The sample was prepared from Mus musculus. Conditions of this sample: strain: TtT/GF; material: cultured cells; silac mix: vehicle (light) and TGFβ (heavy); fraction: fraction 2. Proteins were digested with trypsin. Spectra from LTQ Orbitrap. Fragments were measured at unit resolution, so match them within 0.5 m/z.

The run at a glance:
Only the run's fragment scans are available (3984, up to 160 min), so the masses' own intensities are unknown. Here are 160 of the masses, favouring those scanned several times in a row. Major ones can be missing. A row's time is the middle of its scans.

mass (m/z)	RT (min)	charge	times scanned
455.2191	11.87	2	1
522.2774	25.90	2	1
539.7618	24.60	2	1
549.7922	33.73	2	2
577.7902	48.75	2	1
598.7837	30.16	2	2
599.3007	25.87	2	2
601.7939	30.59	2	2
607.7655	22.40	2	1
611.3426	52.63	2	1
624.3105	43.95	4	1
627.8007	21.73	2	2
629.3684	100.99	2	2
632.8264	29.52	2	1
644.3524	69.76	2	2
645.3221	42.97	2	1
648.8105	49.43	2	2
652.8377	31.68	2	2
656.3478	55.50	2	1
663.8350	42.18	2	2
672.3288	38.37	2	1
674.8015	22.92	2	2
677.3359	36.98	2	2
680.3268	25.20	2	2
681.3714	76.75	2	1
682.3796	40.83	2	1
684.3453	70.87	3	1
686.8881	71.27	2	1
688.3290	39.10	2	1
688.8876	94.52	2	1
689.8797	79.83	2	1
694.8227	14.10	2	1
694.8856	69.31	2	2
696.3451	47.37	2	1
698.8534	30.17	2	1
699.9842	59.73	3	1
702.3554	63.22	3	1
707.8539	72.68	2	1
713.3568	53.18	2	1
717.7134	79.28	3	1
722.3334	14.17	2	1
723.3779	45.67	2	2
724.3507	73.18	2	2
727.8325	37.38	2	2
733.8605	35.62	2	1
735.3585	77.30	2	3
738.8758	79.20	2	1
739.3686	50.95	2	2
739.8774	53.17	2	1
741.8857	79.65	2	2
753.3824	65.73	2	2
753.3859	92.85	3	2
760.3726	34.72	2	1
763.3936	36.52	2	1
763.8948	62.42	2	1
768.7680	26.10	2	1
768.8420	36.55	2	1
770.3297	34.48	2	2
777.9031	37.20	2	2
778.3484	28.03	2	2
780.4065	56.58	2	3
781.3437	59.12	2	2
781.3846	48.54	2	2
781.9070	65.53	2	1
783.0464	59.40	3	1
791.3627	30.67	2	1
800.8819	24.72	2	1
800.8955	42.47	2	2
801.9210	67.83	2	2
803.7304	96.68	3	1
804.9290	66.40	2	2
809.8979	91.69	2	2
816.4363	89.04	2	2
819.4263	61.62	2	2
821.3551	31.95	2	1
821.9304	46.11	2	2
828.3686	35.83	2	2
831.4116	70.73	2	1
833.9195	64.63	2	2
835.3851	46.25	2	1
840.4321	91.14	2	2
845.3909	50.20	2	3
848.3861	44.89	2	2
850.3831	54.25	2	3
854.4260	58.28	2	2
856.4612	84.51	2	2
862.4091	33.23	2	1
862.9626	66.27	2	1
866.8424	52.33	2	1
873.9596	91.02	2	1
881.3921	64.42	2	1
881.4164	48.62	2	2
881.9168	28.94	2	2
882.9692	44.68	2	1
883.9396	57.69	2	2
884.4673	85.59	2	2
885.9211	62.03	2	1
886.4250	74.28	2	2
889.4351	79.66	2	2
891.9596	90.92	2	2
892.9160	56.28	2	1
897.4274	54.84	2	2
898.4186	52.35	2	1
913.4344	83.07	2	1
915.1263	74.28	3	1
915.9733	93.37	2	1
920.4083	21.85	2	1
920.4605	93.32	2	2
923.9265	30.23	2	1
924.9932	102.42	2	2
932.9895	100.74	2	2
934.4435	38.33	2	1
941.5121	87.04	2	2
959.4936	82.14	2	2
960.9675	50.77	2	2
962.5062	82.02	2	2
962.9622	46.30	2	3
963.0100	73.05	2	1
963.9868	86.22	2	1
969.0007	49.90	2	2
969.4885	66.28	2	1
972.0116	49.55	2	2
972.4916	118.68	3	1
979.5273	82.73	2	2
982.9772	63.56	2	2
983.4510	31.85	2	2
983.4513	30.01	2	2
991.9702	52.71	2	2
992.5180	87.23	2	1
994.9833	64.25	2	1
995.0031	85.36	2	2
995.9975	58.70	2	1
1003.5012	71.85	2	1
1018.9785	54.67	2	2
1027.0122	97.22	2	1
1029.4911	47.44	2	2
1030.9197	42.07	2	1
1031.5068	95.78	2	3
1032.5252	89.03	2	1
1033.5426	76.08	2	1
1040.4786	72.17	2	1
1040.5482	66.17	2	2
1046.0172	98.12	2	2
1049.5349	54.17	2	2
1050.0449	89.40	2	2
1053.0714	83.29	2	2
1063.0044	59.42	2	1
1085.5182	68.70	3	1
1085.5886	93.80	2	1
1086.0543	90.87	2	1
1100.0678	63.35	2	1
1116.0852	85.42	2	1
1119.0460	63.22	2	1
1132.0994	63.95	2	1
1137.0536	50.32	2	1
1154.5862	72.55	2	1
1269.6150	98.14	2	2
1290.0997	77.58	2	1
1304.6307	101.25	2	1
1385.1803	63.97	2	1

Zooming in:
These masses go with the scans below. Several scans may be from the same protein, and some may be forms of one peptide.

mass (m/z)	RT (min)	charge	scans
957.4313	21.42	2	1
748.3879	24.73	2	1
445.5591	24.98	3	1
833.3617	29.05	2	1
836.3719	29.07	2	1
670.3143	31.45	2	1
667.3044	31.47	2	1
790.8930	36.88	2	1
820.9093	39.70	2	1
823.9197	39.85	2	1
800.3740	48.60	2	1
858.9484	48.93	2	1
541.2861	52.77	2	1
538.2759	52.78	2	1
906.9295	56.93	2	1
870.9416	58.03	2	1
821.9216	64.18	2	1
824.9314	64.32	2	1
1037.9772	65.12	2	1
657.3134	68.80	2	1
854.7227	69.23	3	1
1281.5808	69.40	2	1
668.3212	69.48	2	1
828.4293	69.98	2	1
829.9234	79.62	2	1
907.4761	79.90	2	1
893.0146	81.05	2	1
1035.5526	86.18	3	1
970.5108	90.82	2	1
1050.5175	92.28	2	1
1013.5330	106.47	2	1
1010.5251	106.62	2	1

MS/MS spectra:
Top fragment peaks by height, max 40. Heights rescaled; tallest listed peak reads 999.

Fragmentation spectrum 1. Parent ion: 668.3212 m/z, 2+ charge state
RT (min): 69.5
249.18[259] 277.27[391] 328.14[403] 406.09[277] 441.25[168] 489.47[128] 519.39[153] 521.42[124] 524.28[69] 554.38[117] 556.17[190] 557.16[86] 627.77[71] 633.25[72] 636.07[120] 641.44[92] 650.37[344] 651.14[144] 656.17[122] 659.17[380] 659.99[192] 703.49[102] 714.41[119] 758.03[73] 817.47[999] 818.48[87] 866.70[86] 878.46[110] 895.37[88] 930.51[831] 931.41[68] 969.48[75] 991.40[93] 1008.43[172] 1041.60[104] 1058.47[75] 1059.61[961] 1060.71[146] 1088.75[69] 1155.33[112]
Annotated peaks: 328.14 y2+ +FR(+6), 441.25 y3+ +L, 556.17 y4+ +D, 703.49 y5+ +M(ox), 817.47 y6+ +N, 930.51 y7+ +L, 1059.61 y8+ +E, 277.27 b2+ +FE, 406.09 b3+ +E, 519.39 b4+ +L, 633.25 b5+ +N, 895.37 b7+ +M(ox)D, 1008.43 b8+ +L, 1155.33 b9+ +F, 1041.60 y8-H2O+, 521.42 y8-H2O++, 878.46 b7-NH3+, 991.40 b8-NH3+, 249.18 a2+, 659.17 prec-H2O++, 557.16 y4+ iso1, 818.48 y6+ iso1, 931.41 y7+ iso1, 1060.71 y8+ iso1
Plausible peptides:
#1 FEELNM(ox)DLFR(+6) (prob. 0.99)
From: Endoplasmic reticulum chaperone BiP (Hspa5, P20029)

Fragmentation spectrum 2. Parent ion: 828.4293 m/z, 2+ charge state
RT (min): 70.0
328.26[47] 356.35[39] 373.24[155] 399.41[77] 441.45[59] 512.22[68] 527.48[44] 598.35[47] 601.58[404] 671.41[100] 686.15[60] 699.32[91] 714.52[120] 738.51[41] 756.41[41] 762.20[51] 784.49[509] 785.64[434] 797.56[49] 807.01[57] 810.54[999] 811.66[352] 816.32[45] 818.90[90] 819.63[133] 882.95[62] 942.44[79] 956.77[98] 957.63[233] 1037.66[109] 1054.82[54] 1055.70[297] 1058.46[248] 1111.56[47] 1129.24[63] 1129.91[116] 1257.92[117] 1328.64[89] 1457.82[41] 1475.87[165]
Annotated peaks: 328.26 y2+ +FR(+6), 441.45 y3+ +I, 601.58 y4+ +C(cam), 714.52 y5+ +I, 957.63 y8+ +GDA, 1058.46 y9+ +T, 1129.91 y10+ +A, 1257.92 y11+ +Q, 686.15 y12++ +I, 399.41 b4+, 527.48 b5+ +Q, 598.35 b6+ +A, 699.32 b7+ +T, 756.41 b8+ +G, 942.44 b10+ +DA, 1055.70 b11+ +I, 1328.64 b13+ +C(cam)I, 1475.87 b14+ +F, 1111.56 y10-H2O+, 738.51 b8-H2O+, 1037.66 b11-H2O+, 1457.82 b14-H2O+, 671.41 a7+, 819.63 prec-H2O++
Plausible peptides:
#1 ADVIQATGDAIC(cam)IFR(+6) (prob. 0.99)
From: FACT complex subunit SSRP1 (Ssrp1, Q08943)

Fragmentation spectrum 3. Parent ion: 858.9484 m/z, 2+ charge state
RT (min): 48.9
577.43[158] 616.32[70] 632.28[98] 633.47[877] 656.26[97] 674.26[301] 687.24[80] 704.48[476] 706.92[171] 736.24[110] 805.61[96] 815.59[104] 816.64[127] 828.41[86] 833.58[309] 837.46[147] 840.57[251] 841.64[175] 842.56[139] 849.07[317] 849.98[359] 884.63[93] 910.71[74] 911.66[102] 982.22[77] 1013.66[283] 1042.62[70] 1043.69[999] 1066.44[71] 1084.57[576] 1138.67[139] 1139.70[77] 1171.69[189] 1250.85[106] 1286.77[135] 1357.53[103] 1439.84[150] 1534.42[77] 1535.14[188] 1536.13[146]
Annotated peaks: 633.47 y5+, 704.48 y6+ +A, 833.58 y7+ +E, 1043.69 y9+ +PI, 1171.69 y10+ +Q, 1286.77 y11+ +D, 736.24 y13++ +LA, 884.63 b8+, 1013.66 b9+ +E, 1084.57 b10+ +A, 1439.84 b13+ +PEE, 616.32 y5-NH3+, 815.59 y7-H2O+, 577.43 y10-H2O++, 849.98 prec-H2O++
Plausible peptides:
#1 VFLADQPIEAPEEPR(+6) (prob. 0.99)
From: Utrophin (Utrn, E9Q6R7)

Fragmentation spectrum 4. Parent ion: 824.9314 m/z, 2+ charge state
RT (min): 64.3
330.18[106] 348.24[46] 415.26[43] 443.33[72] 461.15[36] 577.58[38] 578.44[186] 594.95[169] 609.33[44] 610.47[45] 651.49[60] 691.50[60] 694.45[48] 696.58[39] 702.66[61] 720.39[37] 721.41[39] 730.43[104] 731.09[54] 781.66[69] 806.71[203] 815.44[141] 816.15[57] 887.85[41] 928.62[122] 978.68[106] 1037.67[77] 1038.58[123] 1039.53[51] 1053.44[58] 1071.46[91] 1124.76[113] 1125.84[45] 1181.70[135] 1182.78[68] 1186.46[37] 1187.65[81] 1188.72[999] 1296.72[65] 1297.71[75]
Annotated peaks: 578.44 y5+, 691.50 y6+ +L, 806.71 y7+ +D, 978.68 y9+ +GD, 1188.72 y11+ +PL, 594.95 y11++, 651.49 y12++ +L, 348.24 b3+ +MES, 461.15 b4+ +L, 1071.46 b10+, 330.18 b3-H2O+, 443.33 b4-H2O+, 1053.44 b10-H2O+, 816.15 prec-H2O++
Plausible peptides:
#1 MESLPLGDDLPSLQK(+6) (prob. 0.99)
From: Utrophin (Utrn, E9Q6R7)

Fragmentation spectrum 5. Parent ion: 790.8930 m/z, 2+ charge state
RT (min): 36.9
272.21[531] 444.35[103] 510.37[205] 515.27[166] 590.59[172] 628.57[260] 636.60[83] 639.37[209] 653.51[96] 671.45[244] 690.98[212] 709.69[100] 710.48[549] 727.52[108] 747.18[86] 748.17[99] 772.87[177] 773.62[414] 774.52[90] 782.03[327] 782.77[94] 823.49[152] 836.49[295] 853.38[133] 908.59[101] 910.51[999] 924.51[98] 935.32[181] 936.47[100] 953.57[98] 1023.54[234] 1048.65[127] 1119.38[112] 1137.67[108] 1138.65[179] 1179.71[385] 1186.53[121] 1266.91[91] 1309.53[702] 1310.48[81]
Annotated peaks: 510.37 y4+, 639.37 y5+ +E, 710.48 y6+ +A, 823.49 y7+ +L, 910.51 y8+ +S, 1023.54 y9+ +I, 1138.65 y10+ +D, 690.98 y12++ +NQ, 671.45 b6+, 1186.53 b11+, 653.51 b6-H2O+, 924.51 b9-H2O+, 782.03 prec-H2O++
Plausible peptides:
#1 SLNQDISLAEDNQK(+6) (prob. 0.99)
From: Thyroid hormone receptor interactor 11 (Trip11, B2RY51)

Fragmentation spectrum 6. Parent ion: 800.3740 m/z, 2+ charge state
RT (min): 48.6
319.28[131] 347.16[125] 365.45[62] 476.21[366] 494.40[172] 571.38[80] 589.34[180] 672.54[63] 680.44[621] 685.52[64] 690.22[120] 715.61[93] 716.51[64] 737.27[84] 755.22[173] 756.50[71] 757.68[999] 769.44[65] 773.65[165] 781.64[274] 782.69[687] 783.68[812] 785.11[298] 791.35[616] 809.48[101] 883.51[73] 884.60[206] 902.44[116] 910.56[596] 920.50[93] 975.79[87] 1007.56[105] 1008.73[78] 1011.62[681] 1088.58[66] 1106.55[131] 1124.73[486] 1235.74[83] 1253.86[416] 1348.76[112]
Annotated peaks: 365.45 y3+ +IAR(+6), 494.40 y4+ +E, 680.44 y6+ +GE, 809.48 y7+ +E, 910.56 y8+ +T, 1011.62 y9+ +T, 1124.73 y10+ +L, 1253.86 y11+ +E, 347.16 b2+ +C(cam)W, 476.21 b3+ +E, 589.34 b4+ +L, 690.22 b5+ +T, 920.50 b7+ +TE, 1106.55 b9+ +GE, 1348.76 b11+ +EI, 1235.74 y11-H2O+, 571.38 b4-H2O+, 672.54 b5-H2O+, 902.44 b7-H2O+, 1088.58 b9-H2O+, 319.28 a2+
Plausible peptides:
#1 C(cam)WELTTEGEEIAR(+6) (prob. 0.99)
From: Phenylalanine--tRNA ligase alpha subunit (Farsa, Q8C0C7)

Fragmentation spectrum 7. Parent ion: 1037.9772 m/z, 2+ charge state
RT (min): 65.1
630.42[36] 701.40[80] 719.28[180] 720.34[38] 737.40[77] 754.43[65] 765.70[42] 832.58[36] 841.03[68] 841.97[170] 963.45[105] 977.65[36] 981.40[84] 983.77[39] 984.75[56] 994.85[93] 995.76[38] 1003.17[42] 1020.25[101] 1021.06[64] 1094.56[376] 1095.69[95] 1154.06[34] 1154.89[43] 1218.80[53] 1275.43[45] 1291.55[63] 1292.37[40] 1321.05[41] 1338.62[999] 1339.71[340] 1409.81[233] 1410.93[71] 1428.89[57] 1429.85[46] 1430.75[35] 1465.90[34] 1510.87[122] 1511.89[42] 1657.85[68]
Annotated peaks: 754.43 y6+, 1094.56 y9+ +PQD, 1338.62 y11+ +PF, 1409.81 y12+ +A, 1510.87 y13+ +T, 1657.85 y14+ +F, 994.85 y17++ +C(cam)GL, 981.40 b9+, 719.28 b7-H2O+, 963.45 b9-H2O+, 1095.69 y9+ iso1, 1339.71 y11+ iso1, 1410.93 y12+ iso1, 1511.89 y13+ iso1
Plausible peptides:
#1 SC(cam)GLFTAPFPQDSDELER(+6) (prob. 0.90)
From: E3 ubiquitin-protein ligase HECTD1 (Hectd1, Q69ZR2)

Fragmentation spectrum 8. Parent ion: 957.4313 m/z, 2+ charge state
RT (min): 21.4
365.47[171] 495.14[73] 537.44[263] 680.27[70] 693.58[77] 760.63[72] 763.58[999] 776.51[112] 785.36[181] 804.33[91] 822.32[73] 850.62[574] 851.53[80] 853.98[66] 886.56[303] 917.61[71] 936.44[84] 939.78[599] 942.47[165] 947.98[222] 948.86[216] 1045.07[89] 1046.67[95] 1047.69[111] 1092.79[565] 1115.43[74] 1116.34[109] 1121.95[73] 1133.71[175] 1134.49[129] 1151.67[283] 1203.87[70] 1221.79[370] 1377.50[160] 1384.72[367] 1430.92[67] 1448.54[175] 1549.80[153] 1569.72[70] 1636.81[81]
Annotated peaks: 365.47 y3+ +SPR(+6), 537.44 y5+ +AT, 763.58 y7+ +PE, 850.62 y8+ +S, 1092.79 y10+ +NQ, 1221.79 y11+ +E, 1384.72 y12+ +Y, 785.36 y14++ +GQ, 886.56 y16++ +SD, 693.58 b7+, 822.32 b8+ +E, 936.44 b9+ +N, 1151.67 b11+ +QS, 1549.80 b15+, 1636.81 b16+ +S, 1203.87 y11-H2O+, 776.51 y14-H2O++, 1046.67 b10-H2O+, 1047.69 b10-NH3+, 1133.71 b11-H2O+, 1430.92 b14-H2O+, 851.53 y8+ iso1
Plausible peptides:
#1 AASDGQYENQSPEATSPR(+6) (prob. 0.99)
From: Tensin-1 (Tns1, E9Q0S6)

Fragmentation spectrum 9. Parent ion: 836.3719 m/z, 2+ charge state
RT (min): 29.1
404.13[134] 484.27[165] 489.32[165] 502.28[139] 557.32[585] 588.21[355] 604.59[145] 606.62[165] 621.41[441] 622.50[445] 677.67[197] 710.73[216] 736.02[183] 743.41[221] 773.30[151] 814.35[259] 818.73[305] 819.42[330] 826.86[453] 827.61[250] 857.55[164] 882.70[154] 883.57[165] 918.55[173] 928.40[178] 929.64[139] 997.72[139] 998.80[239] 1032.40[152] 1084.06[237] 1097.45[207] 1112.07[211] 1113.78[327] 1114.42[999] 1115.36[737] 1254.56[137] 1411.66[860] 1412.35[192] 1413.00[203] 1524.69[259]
Annotated peaks: 622.50 y6+, 883.57 y8+ +FN, 1254.56 y12+, 489.32 b5+, 1032.40 b10-H2O+
Plausible peptides:
#1 GTVC(cam)AANDFNPDADAK(+6) (prob. 0.90)
From: Annexin A6 (Anxa6, P14824)

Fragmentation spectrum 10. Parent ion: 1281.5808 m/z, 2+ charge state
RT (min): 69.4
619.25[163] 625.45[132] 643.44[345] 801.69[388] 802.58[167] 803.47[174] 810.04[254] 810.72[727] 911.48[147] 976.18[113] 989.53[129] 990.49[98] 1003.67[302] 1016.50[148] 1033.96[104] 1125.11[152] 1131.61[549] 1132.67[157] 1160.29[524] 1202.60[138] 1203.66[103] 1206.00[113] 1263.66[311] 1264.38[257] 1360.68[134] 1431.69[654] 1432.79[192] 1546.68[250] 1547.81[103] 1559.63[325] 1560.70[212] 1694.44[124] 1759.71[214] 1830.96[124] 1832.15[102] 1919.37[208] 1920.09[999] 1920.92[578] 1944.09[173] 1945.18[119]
Annotated peaks: 619.25 y5+, 803.47 y7+ +AL, 1003.67 y9+ +AE, 1360.68 y12+ +NQD, 1431.69 y13+ +A, 1546.68 y14+ +D, 1920.09 y17+ +PEF, 1033.96 y18++ +F, 1160.29 y20++ +HD, 643.44 b6+, 1016.50 b9+ +PEF, 1131.61 b10+ +D, 1202.60 b11+ +A, 1559.63 b14+ +NQD, 1759.71 b16+ +AE, 1830.96 b17+ +A, 1944.09 b18+ +L, 625.45 b6-H2O+, 1132.67 b10+ iso1, 1203.66 b11+ iso1, 1432.79 y13+ iso1, 1547.81 y14+ iso1, 1560.70 b14+ iso1, 1832.15 b17+ iso1, 1920.92 y17+ iso1, 1945.18 b18+ iso1
Plausible peptides:
#1 GSVHDFPEFDANQDAEALYTAMK(+6) (prob. 0.99)
From: Annexin A6 (Anxa6, P14824)

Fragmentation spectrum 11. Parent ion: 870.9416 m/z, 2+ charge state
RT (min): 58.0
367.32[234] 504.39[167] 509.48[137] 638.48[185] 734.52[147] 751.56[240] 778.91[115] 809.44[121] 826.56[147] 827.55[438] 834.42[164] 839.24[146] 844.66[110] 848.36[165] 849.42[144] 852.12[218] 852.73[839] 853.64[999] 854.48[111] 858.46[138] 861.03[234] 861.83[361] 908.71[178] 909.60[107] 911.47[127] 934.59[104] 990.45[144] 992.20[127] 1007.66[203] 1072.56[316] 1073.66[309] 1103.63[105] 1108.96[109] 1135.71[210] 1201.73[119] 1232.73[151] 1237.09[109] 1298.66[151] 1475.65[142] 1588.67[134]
Annotated peaks: 509.48 y4+, 638.48 y5+ +E, 751.56 y6+ +L, 1007.66 y8+ +QQ, 504.39 y8++, 1135.71 y9+ +Q, 1298.66 y10+ +Y, 778.91 y12++ +EE, 990.45 b8+, 1103.63 b9+ +L, 1232.73 b10+ +E, 1475.65 b12+ +NE, 826.56 y13-H2O++, 734.52 b6+ or y6-NH3+, 861.83 prec-H2O++
Plausible peptides:
#1 ALEEYQQQLENELK(+6) (prob. 0.99)
From: Utrophin (Utrn, E9Q6R7)

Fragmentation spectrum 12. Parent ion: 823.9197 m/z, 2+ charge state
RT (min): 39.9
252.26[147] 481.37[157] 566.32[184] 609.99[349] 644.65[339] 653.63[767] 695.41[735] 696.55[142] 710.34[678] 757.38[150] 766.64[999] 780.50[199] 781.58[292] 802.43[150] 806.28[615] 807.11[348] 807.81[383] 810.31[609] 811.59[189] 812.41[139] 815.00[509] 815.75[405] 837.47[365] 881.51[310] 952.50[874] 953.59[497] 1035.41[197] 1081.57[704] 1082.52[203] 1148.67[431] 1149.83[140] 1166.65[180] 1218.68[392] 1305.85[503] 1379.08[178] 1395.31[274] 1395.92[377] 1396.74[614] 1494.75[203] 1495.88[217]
Annotated peaks: 252.26 y2+ +VK(+6), 481.37 y4+ +ND, 766.64 y7+ +ATL, 837.47 y8+ +A, 1081.57 y10+ +ED, 1218.68 y11+ +H, 609.99 y11++, 1305.85 y12+ +S, 653.63 y12++, 710.34 y13++ +L, 566.32 b5+, 810.31 b7+ +ED, 881.51 b8+ +A, 1166.65 b11+ +ATL, 1395.92 b13+ +ND, 1494.75 b14+ +V, 757.38 y14-H2O++, 1035.41 b10-H2O+, 1148.67 b11-H2O+, 695.41 y6+ or b6+, 952.50 y9+ or b9+, 815.00 prec-H2O++, 1082.52 y10+ iso1, 1149.83 b11-H2O+ iso1, 1495.88 b14+ iso1
Plausible peptides:
#1 DLLSHEDAATLNDVK(+6) (prob. 0.99)
From: Calcium uniporter protein, mitochondrial (Mcu, Q3UMR5)

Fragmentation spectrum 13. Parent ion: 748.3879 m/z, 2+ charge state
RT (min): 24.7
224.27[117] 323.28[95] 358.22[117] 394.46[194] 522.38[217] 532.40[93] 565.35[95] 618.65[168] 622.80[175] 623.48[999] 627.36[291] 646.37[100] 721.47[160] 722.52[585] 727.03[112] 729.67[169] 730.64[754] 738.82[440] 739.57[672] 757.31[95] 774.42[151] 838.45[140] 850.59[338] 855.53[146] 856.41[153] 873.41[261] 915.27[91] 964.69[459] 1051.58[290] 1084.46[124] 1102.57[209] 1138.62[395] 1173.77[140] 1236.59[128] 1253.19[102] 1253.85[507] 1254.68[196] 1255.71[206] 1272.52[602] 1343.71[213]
Annotated peaks: 224.27 y2+ +AK(+6), 323.28 y3+ +V, 394.46 y4+ +A, 522.38 y5+ +Q, 623.48 y6+ +T, 722.52 y7+ +V, 850.59 y8+ +Q, 964.69 y9+ +N, 1051.58 y10+ +S, 1138.62 y11+ +S, 1253.85 y12+ +D, 627.36 y12++, 358.22 b3+ +LED, 532.40 b5+ +SS, 646.37 b6+ +N, 774.42 b7+ +Q, 873.41 b8+ +V, 1102.57 b10+ +TQ, 1343.71 b13+ +AVA, 1236.59 y12-NH3+, 757.31 b7-NH3+, 855.53 b8-H2O+, 856.41 b8-NH3+, 1084.46 b10-H2O+, 1255.71 b12-NH3+, 739.57 prec-H2O++
Plausible peptides:
#1 LEDSSNQVTQAVAK(+6) (prob. 0.99)
From: Utrophin (Utrn, E9Q6R7)

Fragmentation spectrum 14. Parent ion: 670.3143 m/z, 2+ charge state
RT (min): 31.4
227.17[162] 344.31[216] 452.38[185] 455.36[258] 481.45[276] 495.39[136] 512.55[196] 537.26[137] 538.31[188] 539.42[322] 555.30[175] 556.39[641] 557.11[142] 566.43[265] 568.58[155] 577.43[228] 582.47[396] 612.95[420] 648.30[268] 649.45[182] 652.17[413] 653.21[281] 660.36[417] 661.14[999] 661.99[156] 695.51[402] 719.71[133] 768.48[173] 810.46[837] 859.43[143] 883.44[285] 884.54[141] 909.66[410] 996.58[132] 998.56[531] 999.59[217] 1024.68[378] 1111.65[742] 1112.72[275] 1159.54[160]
Annotated peaks: 344.31 y2+ +YR(+6), 481.45 y3+ +H, 582.47 y4+ +T, 695.51 y5+ +L, 810.46 y6+ +D, 909.66 y7+ +V, 455.36 y7++, 1024.68 y8+ +D, 577.43 y9++ +E, 612.95 y10++ +A, 859.43 b8+, 996.58 b9+ +H, 1159.54 b10+ +Y, 568.58 y9-H2O++, 661.14 prec-H2O++
Plausible peptides:
#1 DAEDVDLTHYR(+6) (prob. 0.99)
From: Protein phosphatase 1 regulatory subunit 7 (Ppp1r7, Q3UM45)

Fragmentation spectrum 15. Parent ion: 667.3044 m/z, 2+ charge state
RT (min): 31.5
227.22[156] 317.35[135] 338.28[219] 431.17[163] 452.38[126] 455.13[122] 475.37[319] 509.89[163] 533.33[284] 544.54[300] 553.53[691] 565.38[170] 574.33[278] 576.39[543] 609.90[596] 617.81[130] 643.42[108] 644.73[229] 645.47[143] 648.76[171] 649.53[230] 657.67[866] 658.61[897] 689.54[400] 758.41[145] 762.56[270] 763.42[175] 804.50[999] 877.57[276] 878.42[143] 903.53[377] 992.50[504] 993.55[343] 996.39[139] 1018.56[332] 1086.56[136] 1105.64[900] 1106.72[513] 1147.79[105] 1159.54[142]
Compared with scan 14, this peptide measures about 6.02 Da lighter. The peaks in common include scan 14's b9+ and b10+. Moved by the same mass: scan 14's y2+ to 338.28, y3+ to 475.37, y4+ to 576.39, y5+ to 689.54, y6+ to 804.50.
Annotated peaks: 338.28 y2+ +YR, 475.37 y3+ +H, 576.39 y4+ +T, 689.54 y5+ +L, 804.50 y6+ +D, 903.53 y7+ +V, 452.38 y7++, 1018.56 y8+ +D, 509.89 y8++, 1147.79 y9+ +E, 574.33 y9++, 609.90 y10++ +A, 431.17 b4+, 645.47 b6+ +VD, 758.41 b7+ +L, 996.39 b9+ +TH, 1159.54 b10+ +Y, 565.38 y9-H2O++, 658.61 prec-H2O++
Plausible peptides:
#1 DAEDVDLTHYR (prob. 0.99)
From: Protein phosphatase 1 regulatory subunit 7 (Ppp1r7, Q3UM45)

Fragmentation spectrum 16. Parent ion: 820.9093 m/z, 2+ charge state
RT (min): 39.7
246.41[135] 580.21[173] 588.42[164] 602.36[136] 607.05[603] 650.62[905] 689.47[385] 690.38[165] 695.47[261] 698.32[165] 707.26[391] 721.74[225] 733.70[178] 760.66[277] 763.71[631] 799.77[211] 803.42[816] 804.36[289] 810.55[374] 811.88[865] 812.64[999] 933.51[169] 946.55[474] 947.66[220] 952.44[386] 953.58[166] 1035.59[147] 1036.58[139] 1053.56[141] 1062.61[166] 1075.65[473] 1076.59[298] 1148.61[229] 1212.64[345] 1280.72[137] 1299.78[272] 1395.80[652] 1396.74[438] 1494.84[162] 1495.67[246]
Compared with scan 12, this peptide measures about 6.02 Da lighter. The peaks in common include that scan's b7+, b13+ and b14+. Moved by the same mass, divided by the ion's charge: that scan's y2+ to 246.41, y7+ to 760.66, y10+ to 1075.65, y11+ to 1212.64, y11++ to 607.05.
Annotated peaks: 246.41 y2+ +VK, 588.42 y5+ +LND, 689.47 y6+ +T, 760.66 y7+ +A, 946.55 y9+ +DA, 1075.65 y10+ +E, 1212.64 y11+ +H, 607.05 y11++, 1299.78 y12+ +S, 650.62 y12++, 707.26 y13++ +L, 763.71 y14++ +L, 695.47 b6+, 810.55 b7+ +D, 952.44 b9+ +AA, 1053.56 b10+ +T, 1280.72 b12+ +LN, 1395.80 b13+ +D, 1494.84 b14+ +V, 1035.59 b10-H2O+, 1148.61 b11-H2O+, 811.88 prec-H2O++, 690.38 y6+ iso1, 947.66 y9+ iso1, 953.58 b9+ iso1, 1076.59 y10+ iso1, 1396.74 b13+ iso1
Plausible peptides:
#1 DLLSHEDAATLNDVK (prob. 0.99)
From: Calcium uniporter protein, mitochondrial (Mcu, Q3UMR5)

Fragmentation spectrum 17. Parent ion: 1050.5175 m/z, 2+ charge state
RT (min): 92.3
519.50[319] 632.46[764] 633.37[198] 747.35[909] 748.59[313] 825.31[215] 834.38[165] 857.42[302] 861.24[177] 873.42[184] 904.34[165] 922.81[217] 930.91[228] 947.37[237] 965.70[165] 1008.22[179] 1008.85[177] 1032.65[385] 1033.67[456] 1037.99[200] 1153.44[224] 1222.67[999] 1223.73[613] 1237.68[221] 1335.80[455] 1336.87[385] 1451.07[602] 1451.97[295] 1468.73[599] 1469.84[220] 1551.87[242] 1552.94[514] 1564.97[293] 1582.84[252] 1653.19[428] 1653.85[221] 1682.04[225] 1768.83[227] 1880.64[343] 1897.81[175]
Annotated peaks: 519.50 y4+, 632.46 y5+ +L, 747.35 y6+ +D, 947.37 y8+ +TV, 1222.67 y10+ +FQ, 1335.80 y11+ +I, 1451.07 y12+ +D, 1551.87 y13+ +T, 1653.19 y14+ +T, 1153.44 b10+, 1468.73 b13+ +TVD, 861.24 b8-NH3+, 1237.68 b11-NH3+, 1564.97 b14-NH3+, 1223.73 y10+ iso1, 1336.87 y11+ iso1, 1451.97 y12+ iso1, 1469.84 b13+ iso1
Plausible peptides:
#1 YGINTTDIFQTVDLWEGK (prob. 0.99)
From: Transgelin-2 (Tagln2, Q9WVA4)

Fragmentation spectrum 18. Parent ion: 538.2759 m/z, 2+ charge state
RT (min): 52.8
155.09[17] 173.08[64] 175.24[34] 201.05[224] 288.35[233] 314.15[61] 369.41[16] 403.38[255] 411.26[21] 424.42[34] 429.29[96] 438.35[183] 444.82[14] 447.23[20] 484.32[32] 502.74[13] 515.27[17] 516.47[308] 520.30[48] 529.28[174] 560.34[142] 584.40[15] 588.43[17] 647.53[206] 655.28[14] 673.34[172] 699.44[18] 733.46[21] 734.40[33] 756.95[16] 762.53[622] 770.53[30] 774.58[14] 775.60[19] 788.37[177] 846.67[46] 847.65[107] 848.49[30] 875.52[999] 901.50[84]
Annotated peaks: 175.24 y1+ +R, 288.35 y2+ +I, 403.38 y3+ +D, 516.47 y4+ +L, 647.53 y5+ +M, 762.53 y6+ +D, 875.52 y7+ +I, 438.35 y7++, 201.05 b2+ +AE, 314.15 b3+ +I, 429.29 b4+ +D, 560.34 b5+ +M, 673.34 b6+ +L, 788.37 b7+ +D, 901.50 b8+ +I, 411.26 b4-H2O+, 770.53 b7-H2O+, 173.08 a2+, 529.28 prec-H2O++
Plausible peptides:
#1 AEIDMLDIR (prob. 0.99)
From: Annexin A4 (Anxa4, P97429)

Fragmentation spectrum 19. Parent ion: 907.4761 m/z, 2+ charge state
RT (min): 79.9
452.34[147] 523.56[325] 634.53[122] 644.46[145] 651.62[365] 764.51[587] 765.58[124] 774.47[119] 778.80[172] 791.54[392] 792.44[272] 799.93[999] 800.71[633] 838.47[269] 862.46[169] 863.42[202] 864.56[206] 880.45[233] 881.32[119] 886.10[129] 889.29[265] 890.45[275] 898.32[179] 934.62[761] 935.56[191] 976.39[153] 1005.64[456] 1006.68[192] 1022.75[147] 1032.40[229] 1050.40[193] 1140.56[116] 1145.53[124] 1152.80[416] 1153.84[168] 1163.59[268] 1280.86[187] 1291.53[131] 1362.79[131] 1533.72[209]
Annotated peaks: 452.34 y4+, 523.56 y5+ +A, 651.62 y6+ +Q, 764.51 y7+ +L, 934.62 y9+ +GL, 1005.64 y10+ +A, 1152.80 y11+ +F, 1280.86 y12+ +Q, 778.80 y14++ +FQ, 880.45 b7+, 1050.40 b9+ +GL, 1163.59 b10+ +L, 1291.53 b11+ +Q, 1362.79 b12+ +A, 644.46 b5-H2O+, 791.54 b6-H2O+, 862.46 b7-H2O+, 863.42 b7-NH3+, 1032.40 b9-H2O+, 1145.53 b10-H2O+, 634.53 y6-NH3+ or a5+, 898.32 prec-H2O++, 765.58 y7+ iso1, 881.32 b7+ iso1, 935.56 y9+ iso1, 1006.68 y10+ iso1, 1153.84 y11+ iso1
Plausible peptides:
#1 EEFQQFAGLLQAGIEK(+6) (prob. 0.99)
From: Quinone oxidoreductase (Cryz, P47199)

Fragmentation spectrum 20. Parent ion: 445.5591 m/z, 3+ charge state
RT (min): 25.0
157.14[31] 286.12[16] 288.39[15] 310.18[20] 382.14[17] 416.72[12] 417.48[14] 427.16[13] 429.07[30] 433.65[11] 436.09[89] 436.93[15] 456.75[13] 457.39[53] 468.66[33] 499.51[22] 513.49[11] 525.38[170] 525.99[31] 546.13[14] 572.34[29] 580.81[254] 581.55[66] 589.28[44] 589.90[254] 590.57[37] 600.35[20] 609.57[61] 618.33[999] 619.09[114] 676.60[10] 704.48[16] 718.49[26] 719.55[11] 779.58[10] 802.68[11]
Annotated peaks: 310.18 y2+ +ER(+6), 457.39 y3+ +F, 572.34 y4+ +D, 468.66 y7++ +K(+6)DD, 525.38 y8++ +L, 589.90 y9++ +E, 618.33 y10++ +G, 157.14 b2+ +VG, 580.81 y9-H2O++, 609.57 y10-H2O++
Plausible peptides:
#1 VGELK(+6)DDDFER(+6) (prob. 0.99)
From: Dual specificity mitogen-activated protein kinase kinase 2 (Map2k2, Q63932)

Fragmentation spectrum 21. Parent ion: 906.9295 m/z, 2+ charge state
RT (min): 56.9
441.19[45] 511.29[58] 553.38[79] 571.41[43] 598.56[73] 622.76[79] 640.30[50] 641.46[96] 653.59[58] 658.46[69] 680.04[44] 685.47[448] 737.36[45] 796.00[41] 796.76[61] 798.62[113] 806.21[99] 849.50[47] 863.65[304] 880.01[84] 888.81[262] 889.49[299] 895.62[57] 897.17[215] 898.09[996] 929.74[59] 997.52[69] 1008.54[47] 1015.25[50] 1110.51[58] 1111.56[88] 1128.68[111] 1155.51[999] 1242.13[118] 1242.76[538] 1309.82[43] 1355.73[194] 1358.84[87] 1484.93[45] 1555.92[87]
Annotated peaks: 511.29 y4+, 598.56 y5+ +S, 685.47 y6+ +S, 798.62 y7+ +I, 929.74 y8+ +M, 1155.51 y10+ +PE, 1242.76 y11+ +S, 1355.73 y12+ +L, 1484.93 y13+ +E, 1555.92 y14+ +A, 571.41 b5+, 658.46 b6+ +S, 1128.68 b10+, 441.19 b4-NH3+, 553.38 b5-H2O+, 640.30 b6-H2O+, 641.46 b6-NH3+, 737.36 b7-H2O+, 997.52 b9-H2O+, 1110.51 b10-H2O+, 1111.56 b10-NH3+, 898.09 prec-H2O++
Plausible peptides:
#1 QEAELSPEMISSGSWR(+6) (prob. 0.99)
From: Phenylalanine--tRNA ligase alpha subunit (Farsa, Q8C0C7)

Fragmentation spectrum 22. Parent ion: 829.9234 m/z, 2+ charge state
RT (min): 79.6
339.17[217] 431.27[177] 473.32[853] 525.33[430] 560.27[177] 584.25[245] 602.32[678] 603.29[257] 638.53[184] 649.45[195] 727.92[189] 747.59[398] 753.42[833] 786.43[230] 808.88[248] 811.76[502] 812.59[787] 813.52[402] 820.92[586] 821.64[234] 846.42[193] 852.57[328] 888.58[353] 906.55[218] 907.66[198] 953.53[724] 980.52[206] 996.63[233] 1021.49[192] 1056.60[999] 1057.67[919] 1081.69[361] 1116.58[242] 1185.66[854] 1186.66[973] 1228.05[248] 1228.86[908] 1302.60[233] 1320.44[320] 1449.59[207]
Annotated peaks: 339.17 y3+ +EGK(+6), 525.33 y4+ +W, 638.53 y5+ +L, 753.42 y6+ +D, 852.57 y7+ +V, 953.53 y8+ +T, 1081.69 y9+ +Q, 1228.86 y10+ +F, 431.27 b4+, 906.55 b8+, 1021.49 b9+ +D, 1449.59 b12+ +LWE, 560.27 b5-H2O+, 888.58 b8-H2O+, 1116.58 b10-H2O+, 1302.60 b11-H2O+, 820.92 prec-H2O++
Plausible peptides:
#1 TTDIFQTVDLWEGK(+6) (prob. 0.99)
From: Transgelin-2 (Tagln2, Q9WVA4) (or a close relative)

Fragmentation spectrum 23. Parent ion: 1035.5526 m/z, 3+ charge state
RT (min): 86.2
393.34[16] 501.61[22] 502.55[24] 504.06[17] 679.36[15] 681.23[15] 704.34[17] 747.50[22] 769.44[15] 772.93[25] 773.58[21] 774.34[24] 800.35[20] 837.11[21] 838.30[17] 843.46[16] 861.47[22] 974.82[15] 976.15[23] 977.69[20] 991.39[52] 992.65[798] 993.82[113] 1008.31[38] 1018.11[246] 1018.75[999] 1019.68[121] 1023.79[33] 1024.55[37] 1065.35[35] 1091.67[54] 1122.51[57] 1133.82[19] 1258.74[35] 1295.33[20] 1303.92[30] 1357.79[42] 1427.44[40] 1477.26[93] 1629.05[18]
Annotated peaks: 861.47 y7+, 1091.67 y9+ +DD, 769.44 b7+, 1258.74 b11+, 1357.79 b12+ +V, 1065.35 b20++, 1122.51 b21++ +D, 1427.44 b26++, 747.50 y6-NH3+, 837.11 y15-H2O++
Plausible peptides:
#1 NIILEEGK(+6)EILVGDVGQTVDDPYTTFVK(+6) (prob. 0.90)
From: Cofilin-1 (Cfl1, P18760)

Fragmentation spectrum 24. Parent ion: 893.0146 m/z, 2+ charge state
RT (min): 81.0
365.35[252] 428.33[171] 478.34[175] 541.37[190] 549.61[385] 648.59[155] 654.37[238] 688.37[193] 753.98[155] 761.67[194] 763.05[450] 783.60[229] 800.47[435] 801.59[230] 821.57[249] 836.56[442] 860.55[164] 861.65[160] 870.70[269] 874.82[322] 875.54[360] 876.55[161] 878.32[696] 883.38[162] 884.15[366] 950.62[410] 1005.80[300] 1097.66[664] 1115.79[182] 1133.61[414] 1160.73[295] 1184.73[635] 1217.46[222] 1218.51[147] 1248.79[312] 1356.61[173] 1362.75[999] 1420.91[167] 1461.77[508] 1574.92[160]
Annotated peaks: 365.35 y3+ +IAR(+6), 478.34 y4+ +I, 549.61 y5+ +A, 648.59 y6+ +V, 761.67 y7+ +L, 1005.80 y9+ +DE, 1133.61 y10+ +Q, 1248.79 y11+ +D, 1362.75 y12+ +N, 1461.77 y13+ +V, 1574.92 y14+ +I, 836.56 y15++ +P, 1420.91 b13+, 1115.79 y10-H2O+, 884.15 prec-H2O++
Plausible peptides:
#1 LPIVNDQDELVAIIAR(+6) (prob. 0.99)
From: Inosine-5'-monophosphate dehydrogenase 1 (Impdh1, P50096)

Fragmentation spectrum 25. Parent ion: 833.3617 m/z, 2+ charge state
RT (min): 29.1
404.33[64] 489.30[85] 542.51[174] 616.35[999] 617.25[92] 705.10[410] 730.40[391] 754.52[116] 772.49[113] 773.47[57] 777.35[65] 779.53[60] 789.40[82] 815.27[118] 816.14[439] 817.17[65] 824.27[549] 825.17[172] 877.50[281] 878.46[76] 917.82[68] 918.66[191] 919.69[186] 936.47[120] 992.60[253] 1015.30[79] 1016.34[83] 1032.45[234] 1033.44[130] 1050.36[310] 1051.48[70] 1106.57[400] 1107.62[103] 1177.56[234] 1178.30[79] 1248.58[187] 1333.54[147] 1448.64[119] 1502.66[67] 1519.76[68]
Relative to scan 9, the neutral mass is about 6.02 Da lighter. Shared peaks include scan 9's b5+. Moved by the same mass: scan 9's y6+ to 616.35, y8+ to 877.50, y12+ to 1248.58.
Annotated peaks: 404.33 y4+, 616.35 y6+ +PD, 730.40 y7+ +N, 877.50 y8+ +F, 992.60 y9+ +D, 1106.57 y10+ +N, 1177.56 y11+ +A, 1248.58 y12+ +A, 705.10 y13++ +C(cam), 754.52 y14++ +V, 489.30 b5+, 789.40 b8+ +AND, 936.47 b9+ +F, 1050.36 b10+ +N, 1333.54 b13+ +PDA, 1448.64 b14+ +D, 1519.76 b15+ +A, 1032.45 b10-H2O+, 1502.66 b15-NH3+, 824.27 prec-H2O++, 617.25 y6+ iso1, 878.46 y8+ iso1, 1051.48 b10+ iso1, 1107.62 y10+ iso1
Plausible peptides:
#1 GTVC(cam)AANDFNPDADAK (prob. 0.99)
From: Annexin A6 (Anxa6, P14824)

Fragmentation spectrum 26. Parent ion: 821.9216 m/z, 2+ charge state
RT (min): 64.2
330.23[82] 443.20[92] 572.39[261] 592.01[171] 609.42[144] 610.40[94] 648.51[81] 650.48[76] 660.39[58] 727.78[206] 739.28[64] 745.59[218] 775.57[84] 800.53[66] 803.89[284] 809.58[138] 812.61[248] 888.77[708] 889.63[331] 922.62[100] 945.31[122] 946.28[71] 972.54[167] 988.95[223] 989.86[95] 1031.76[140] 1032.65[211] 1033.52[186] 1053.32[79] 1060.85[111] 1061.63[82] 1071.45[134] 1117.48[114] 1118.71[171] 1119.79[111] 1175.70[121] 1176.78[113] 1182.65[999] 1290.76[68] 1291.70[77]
Relative to scan 4, the neutral mass is about 6.02 Da lighter. The peaks in common include scan 4's b10+. Moved by the same mass, divided by the ion's charge: that scan's y5+ to 572.39, y7+ to 800.53, y9+ to 972.54, y11+ to 1182.65, y11++ to 592.01.
Annotated peaks: 572.39 y5+, 800.53 y7+ +DL, 972.54 y9+ +GD, 1182.65 y11+ +PL, 592.01 y11++, 648.51 y12++ +L, 1071.45 b10+, 330.23 b3-H2O+, 443.20 b4-H2O+, 1053.32 b10-H2O+
Plausible peptides:
#1 MESLPLGDDLPSLQK (prob. 0.90)
From: Utrophin (Utrn, E9Q6R7)

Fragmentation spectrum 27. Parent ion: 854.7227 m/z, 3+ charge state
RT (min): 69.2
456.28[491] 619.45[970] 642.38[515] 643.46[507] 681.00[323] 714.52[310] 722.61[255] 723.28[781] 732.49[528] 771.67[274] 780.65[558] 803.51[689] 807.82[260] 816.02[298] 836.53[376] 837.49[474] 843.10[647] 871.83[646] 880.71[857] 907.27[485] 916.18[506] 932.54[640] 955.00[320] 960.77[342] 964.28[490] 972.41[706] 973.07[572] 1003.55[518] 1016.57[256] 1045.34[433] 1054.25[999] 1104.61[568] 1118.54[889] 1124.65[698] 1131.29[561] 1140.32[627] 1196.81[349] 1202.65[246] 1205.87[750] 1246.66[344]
Same neutral mass as scan 10, in a different charge state and at about the same time. Recurring here: that scan's b9+, b11+, y5+, y7+ and y9+.
Annotated peaks: 456.28 y4+, 619.45 y5+ +Y, 732.49 y6+ +L, 803.51 y7+ +A, 932.54 y8+ +E, 1003.55 y9+ +A, 1118.54 y10+ +D, 1246.66 y11+ +Q, 681.00 y12++ +N, 960.77 y17++, 1016.57 b9+, 1202.65 b11+ +DA, 722.61 b13++ +NQ, 780.65 b14++ +D, 816.02 b15++ +A, 880.71 b16++ +E, 916.18 b17++ +A, 972.41 b18++ +L, 1054.25 b19++ +Y, 1104.61 b20++ +T, 1140.32 b21++ +A, 1205.87 b22++ +M, 771.67 b14-H2O++ or b14-NH3++
Plausible peptides:
#1 GSVHDFPEFDANQDAEALYTAMK(+6) (prob. 0.99)
From: Annexin A6 (Anxa6, P14824)

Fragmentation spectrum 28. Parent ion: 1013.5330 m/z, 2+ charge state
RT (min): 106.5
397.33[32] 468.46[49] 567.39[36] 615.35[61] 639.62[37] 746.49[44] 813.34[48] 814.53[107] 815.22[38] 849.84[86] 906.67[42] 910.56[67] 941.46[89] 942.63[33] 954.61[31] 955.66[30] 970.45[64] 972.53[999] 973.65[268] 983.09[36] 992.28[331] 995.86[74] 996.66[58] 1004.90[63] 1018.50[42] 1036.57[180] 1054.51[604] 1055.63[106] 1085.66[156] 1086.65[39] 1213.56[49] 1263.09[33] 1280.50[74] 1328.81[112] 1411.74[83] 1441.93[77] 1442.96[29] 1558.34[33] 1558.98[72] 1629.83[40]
Annotated peaks: 397.33 y3+ +DTR(+6), 468.46 y4+ +A, 615.35 y5+ +F, 746.49 y6+ +M, 972.53 y8+ +PE, 1085.66 y9+ +I, 1213.56 y10+ +Q, 1328.81 y11+ +D, 1441.93 y12+ +L, 813.34 b8+, 941.46 b9+ +Q, 1054.51 b10+ +I, 1411.74 b13+ +PEM, 1558.98 b14+ +F, 1629.83 b15+ +A, 954.61 y8-H2O+, 567.39 b6-H2O+, 1036.57 b10-H2O+, 942.63 b9+ iso1, 973.65 y8+ iso1, 1055.63 b10+ iso1, 1086.65 y9+ iso1, 1442.96 y12+ iso1
Plausible peptides:
#1 AVITSLLDQIPEMFADTR(+6) (prob. 0.99)
From: SEC24 homolog C, COPII coat complex component (Sec24c, G3X972)

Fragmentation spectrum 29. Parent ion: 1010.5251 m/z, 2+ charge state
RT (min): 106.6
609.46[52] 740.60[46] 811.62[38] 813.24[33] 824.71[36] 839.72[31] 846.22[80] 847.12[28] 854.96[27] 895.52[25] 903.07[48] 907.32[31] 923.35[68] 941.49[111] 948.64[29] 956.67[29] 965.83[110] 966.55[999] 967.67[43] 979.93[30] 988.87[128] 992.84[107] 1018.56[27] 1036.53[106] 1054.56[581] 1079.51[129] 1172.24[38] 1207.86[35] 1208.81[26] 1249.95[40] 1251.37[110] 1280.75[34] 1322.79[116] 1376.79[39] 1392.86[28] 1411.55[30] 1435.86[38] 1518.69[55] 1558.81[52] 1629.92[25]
Against scan 28, this peptide measures about 6.02 Da lighter. The peaks in common include scan 28's b9+, b10+, b14+ and b15+. Shifted by that mass: that scan's y5+ to 609.46, y6+ to 740.60, y8+ to 966.55, y9+ to 1079.51, y10+ to 1207.86.
Annotated peaks: 609.46 y5+, 740.60 y6+ +M, 966.55 y8+ +PE, 1079.51 y9+ +I, 1207.86 y10+ +Q, 1322.79 y11+ +D, 1435.86 y12+ +L, 941.49 b9+, 1054.56 b10+ +I, 1280.75 b12+ +PE, 1558.81 b14+ +MF, 1629.92 b15+ +A, 948.64 y8-H2O+, 1036.53 b10-H2O+, 967.67 y8+ iso1, 1208.81 y10+ iso1
Plausible peptides:
#1 AVITSLLDQIPEMFADTR (prob. 0.99)
From: SEC24 homolog C, COPII coat complex component (Sec24c, G3X972)

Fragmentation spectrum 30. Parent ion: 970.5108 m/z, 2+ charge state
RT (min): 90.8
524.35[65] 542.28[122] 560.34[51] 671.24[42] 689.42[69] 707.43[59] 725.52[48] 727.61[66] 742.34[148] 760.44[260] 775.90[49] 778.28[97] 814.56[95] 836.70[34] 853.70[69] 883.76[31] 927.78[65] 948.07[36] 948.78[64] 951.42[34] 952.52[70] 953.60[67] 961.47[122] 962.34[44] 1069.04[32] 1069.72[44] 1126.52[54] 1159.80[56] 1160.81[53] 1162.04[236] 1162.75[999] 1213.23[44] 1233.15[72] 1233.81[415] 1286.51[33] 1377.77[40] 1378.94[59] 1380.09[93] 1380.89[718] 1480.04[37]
Annotated peaks: 725.52 y7+, 853.70 y8+ +Q, 1162.75 y11+ +PVI, 1233.81 y12+ +A, 1380.89 y13+ +F, 1480.04 y14+ +V, 560.34 b5+, 707.43 b6+ +F, 778.28 b7+ +A, 524.35 y10-H2O++, 542.28 b5-H2O+, 689.42 b6-H2O+, 760.44 b7-H2O+, 1069.72 b10-H2O+, 961.47 prec-H2O++
Plausible peptides:
#1 ETETVFAPVIQAGMEALK(+6) (prob. 0.90)
From: SEC24 homolog C, COPII coat complex component (Sec24c, G3X972)

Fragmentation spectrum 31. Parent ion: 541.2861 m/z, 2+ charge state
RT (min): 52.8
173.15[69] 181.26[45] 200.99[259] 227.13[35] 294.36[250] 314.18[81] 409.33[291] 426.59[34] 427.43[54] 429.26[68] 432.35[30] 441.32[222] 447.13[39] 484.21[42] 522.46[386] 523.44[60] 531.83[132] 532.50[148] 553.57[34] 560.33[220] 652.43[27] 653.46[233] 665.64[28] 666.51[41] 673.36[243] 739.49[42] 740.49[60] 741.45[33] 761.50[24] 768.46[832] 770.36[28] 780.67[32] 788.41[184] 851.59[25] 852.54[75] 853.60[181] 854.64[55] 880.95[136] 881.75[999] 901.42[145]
Against scan 18, this peptide measures about 6.02 Da heavier. The peaks in common include scan 18's b2+, b3+, b4+, b5+, b6+, b7+ and b8+. Shifted by that mass: scan 18's y1+ to 181.26, y2+ to 294.36, y3+ to 409.33, y4+ to 522.46, y5+ to 653.46.
Annotated peaks: 181.26 y1+ +R(+6), 294.36 y2+ +I, 409.33 y3+ +D, 522.46 y4+ +L, 653.46 y5+ +M, 768.46 y6+ +D, 881.75 y7+ +I, 441.32 y7++, 200.99 b2+ +AE, 314.18 b3+ +I, 429.26 b4+ +D, 560.33 b5+ +M, 673.36 b6+ +L, 788.41 b7+ +D, 901.42 b8+ +I, 432.35 y7-H2O++, 770.36 b7-H2O+, 173.15 a2+, 532.50 prec-H2O++, 523.44 y4+ iso1
Plausible peptides:
#1 AEIDMLDIR(+6) (prob. 0.99)
From: Annexin A4 (Anxa4, P97429)

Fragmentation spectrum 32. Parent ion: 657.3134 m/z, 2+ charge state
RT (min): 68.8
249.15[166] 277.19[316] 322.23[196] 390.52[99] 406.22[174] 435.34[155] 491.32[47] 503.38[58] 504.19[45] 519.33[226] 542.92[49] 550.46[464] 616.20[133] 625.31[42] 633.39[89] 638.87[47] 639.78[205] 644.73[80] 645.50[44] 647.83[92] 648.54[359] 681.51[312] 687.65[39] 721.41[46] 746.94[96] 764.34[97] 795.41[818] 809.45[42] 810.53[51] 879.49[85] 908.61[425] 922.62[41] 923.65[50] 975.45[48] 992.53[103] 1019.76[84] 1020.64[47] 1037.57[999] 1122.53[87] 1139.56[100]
Compared with scan 1, this peptide measures about 22.02 Da lighter. Shared peaks include scan 1's b2+, b3+, b4+ and b5+. Shifted by that mass: that scan's y5+ to 681.51, y6+ to 795.41, y7+ to 908.61, y8+ to 1037.57.
Annotated peaks: 322.23 y2+ +FR, 435.34 y3+ +L, 550.46 y4+ +D, 681.51 y5+ +M, 795.41 y6+ +N, 908.61 y7+ +L, 1037.57 y8+ +E, 277.19 b2+ +FE, 406.22 b3+ +E, 519.33 b4+ +L, 633.39 b5+ +N, 764.34 b6+ +M, 879.49 b7+ +D, 992.53 b8+ +L, 1139.56 b9+ +F, 975.45 b8-NH3+, 1122.53 b9-NH3+, 249.15 a2+, 491.32 a4+, 648.54 prec-H2O++
Plausible peptides:
#1 FEELNMDLFR (prob. 0.99)
From: Endoplasmic reticulum chaperone BiP (Hspa5, P20029)

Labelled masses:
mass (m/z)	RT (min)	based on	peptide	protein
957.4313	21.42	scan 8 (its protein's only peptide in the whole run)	AASDGQYENQSPEATSPR(+6)	Tns1 (rests on one peptide)
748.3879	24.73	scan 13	LEDSSNQVTQAVAK(+6)	Utrn
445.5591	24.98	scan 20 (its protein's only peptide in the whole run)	VGELK(+6)DDDFER(+6)	Map2k2 (rests on one peptide)
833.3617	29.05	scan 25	GTVC(cam)AANDFNPDADAK	Anxa6
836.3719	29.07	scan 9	GTVC(cam)AANDFNPDADAK(+6)	Anxa6
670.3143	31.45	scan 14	DAEDVDLTHYR(+6)	Ppp1r7
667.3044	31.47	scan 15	DAEDVDLTHYR	Ppp1r7
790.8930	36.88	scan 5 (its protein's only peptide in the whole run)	SLNQDISLAEDNQK(+6)	Trip11 (rests on one peptide)
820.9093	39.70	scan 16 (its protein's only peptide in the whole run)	DLLSHEDAATLNDVK	Mcu (rests on one peptide)
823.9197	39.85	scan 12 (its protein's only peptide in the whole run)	DLLSHEDAATLNDVK(+6)	Mcu (rests on one peptide)
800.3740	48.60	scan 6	C(cam)WELTTEGEEIAR(+6)	Farsa
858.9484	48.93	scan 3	VFLADQPIEAPEEPR(+6)	Utrn
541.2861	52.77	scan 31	AEIDMLDIR(+6)	Anxa4
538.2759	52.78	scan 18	AEIDMLDIR	Anxa4
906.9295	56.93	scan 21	QEAELSPEMISSGSWR(+6)	Farsa
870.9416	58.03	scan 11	ALEEYQQQLENELK(+6)	Utrn
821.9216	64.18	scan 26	MESLPLGDDLPSLQK	Utrn
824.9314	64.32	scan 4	MESLPLGDDLPSLQK(+6)	Utrn
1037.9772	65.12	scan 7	SC(cam)GLFTAPFPQDSDELER(+6)	Hectd1
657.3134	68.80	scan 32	FEELNMDLFR	Hspa5
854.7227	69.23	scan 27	GSVHDFPEFDANQDAEALYTAMK(+6)	Anxa6
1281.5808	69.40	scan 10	GSVHDFPEFDANQDAEALYTAMK(+6)	Anxa6
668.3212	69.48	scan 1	FEELNM(ox)DLFR(+6)	Hspa5
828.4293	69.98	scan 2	ADVIQATGDAIC(cam)IFR(+6)	Ssrp1
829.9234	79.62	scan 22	TTDIFQTVDLWEGK(+6)	Tagln2 (or a close relative)
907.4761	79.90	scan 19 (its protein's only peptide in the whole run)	EEFQQFAGLLQAGIEK(+6)	Cryz (rests on one peptide)
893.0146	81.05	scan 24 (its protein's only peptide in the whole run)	LPIVNDQDELVAIIAR(+6)	Impdh1 (rests on one peptide)
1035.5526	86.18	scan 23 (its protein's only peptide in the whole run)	NIILEEGK(+6)EILVGDVGQTVDDPYTTFVK(+6)	Cfl1 (rests on one peptide)
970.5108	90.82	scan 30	ETETVFAPVIQAGMEALK(+6)	Sec24c
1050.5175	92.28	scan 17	YGINTTDIFQTVDLWEGK	Tagln2
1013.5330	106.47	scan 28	AVITSLLDQIPEMFADTR(+6)	Sec24c
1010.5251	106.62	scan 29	AVITSLLDQIPEMFADTR	Sec24c

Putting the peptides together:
- Scans 3, 4, 11, 13 and 26: 4 peptides of Utrophin (Utrn, E9Q6R7). These scans cover residues 444-458, 628-641, 892-905 and 2623-2637 of its 3430 residues.
- Scans 6 and 21: 2 peptides of Phenylalanine--tRNA ligase alpha subunit (Farsa, Q8C0C7). These scans cover residues 60-72 and 188-203 of its 508 residues.
- Scans 9, 10, 25 and 27: 2 peptides of Annexin A6 (Anxa6, P14824). These scans cover residues 12-34 and 355-370 of its 673 residues.
- Scans 17 and 22: 2 peptides of Transgelin-2 (Tagln2, Q9WVA4). These scans cover residues 103-120 of its 199 residues. 1 of the peptides could also come from a close relative.
- Scans 28, 29 and 30: 2 peptides of SEC24 homolog C, COPII coat complex component (Sec24c, G3X972). These scans cover residues 598-633 of its 1096 residues.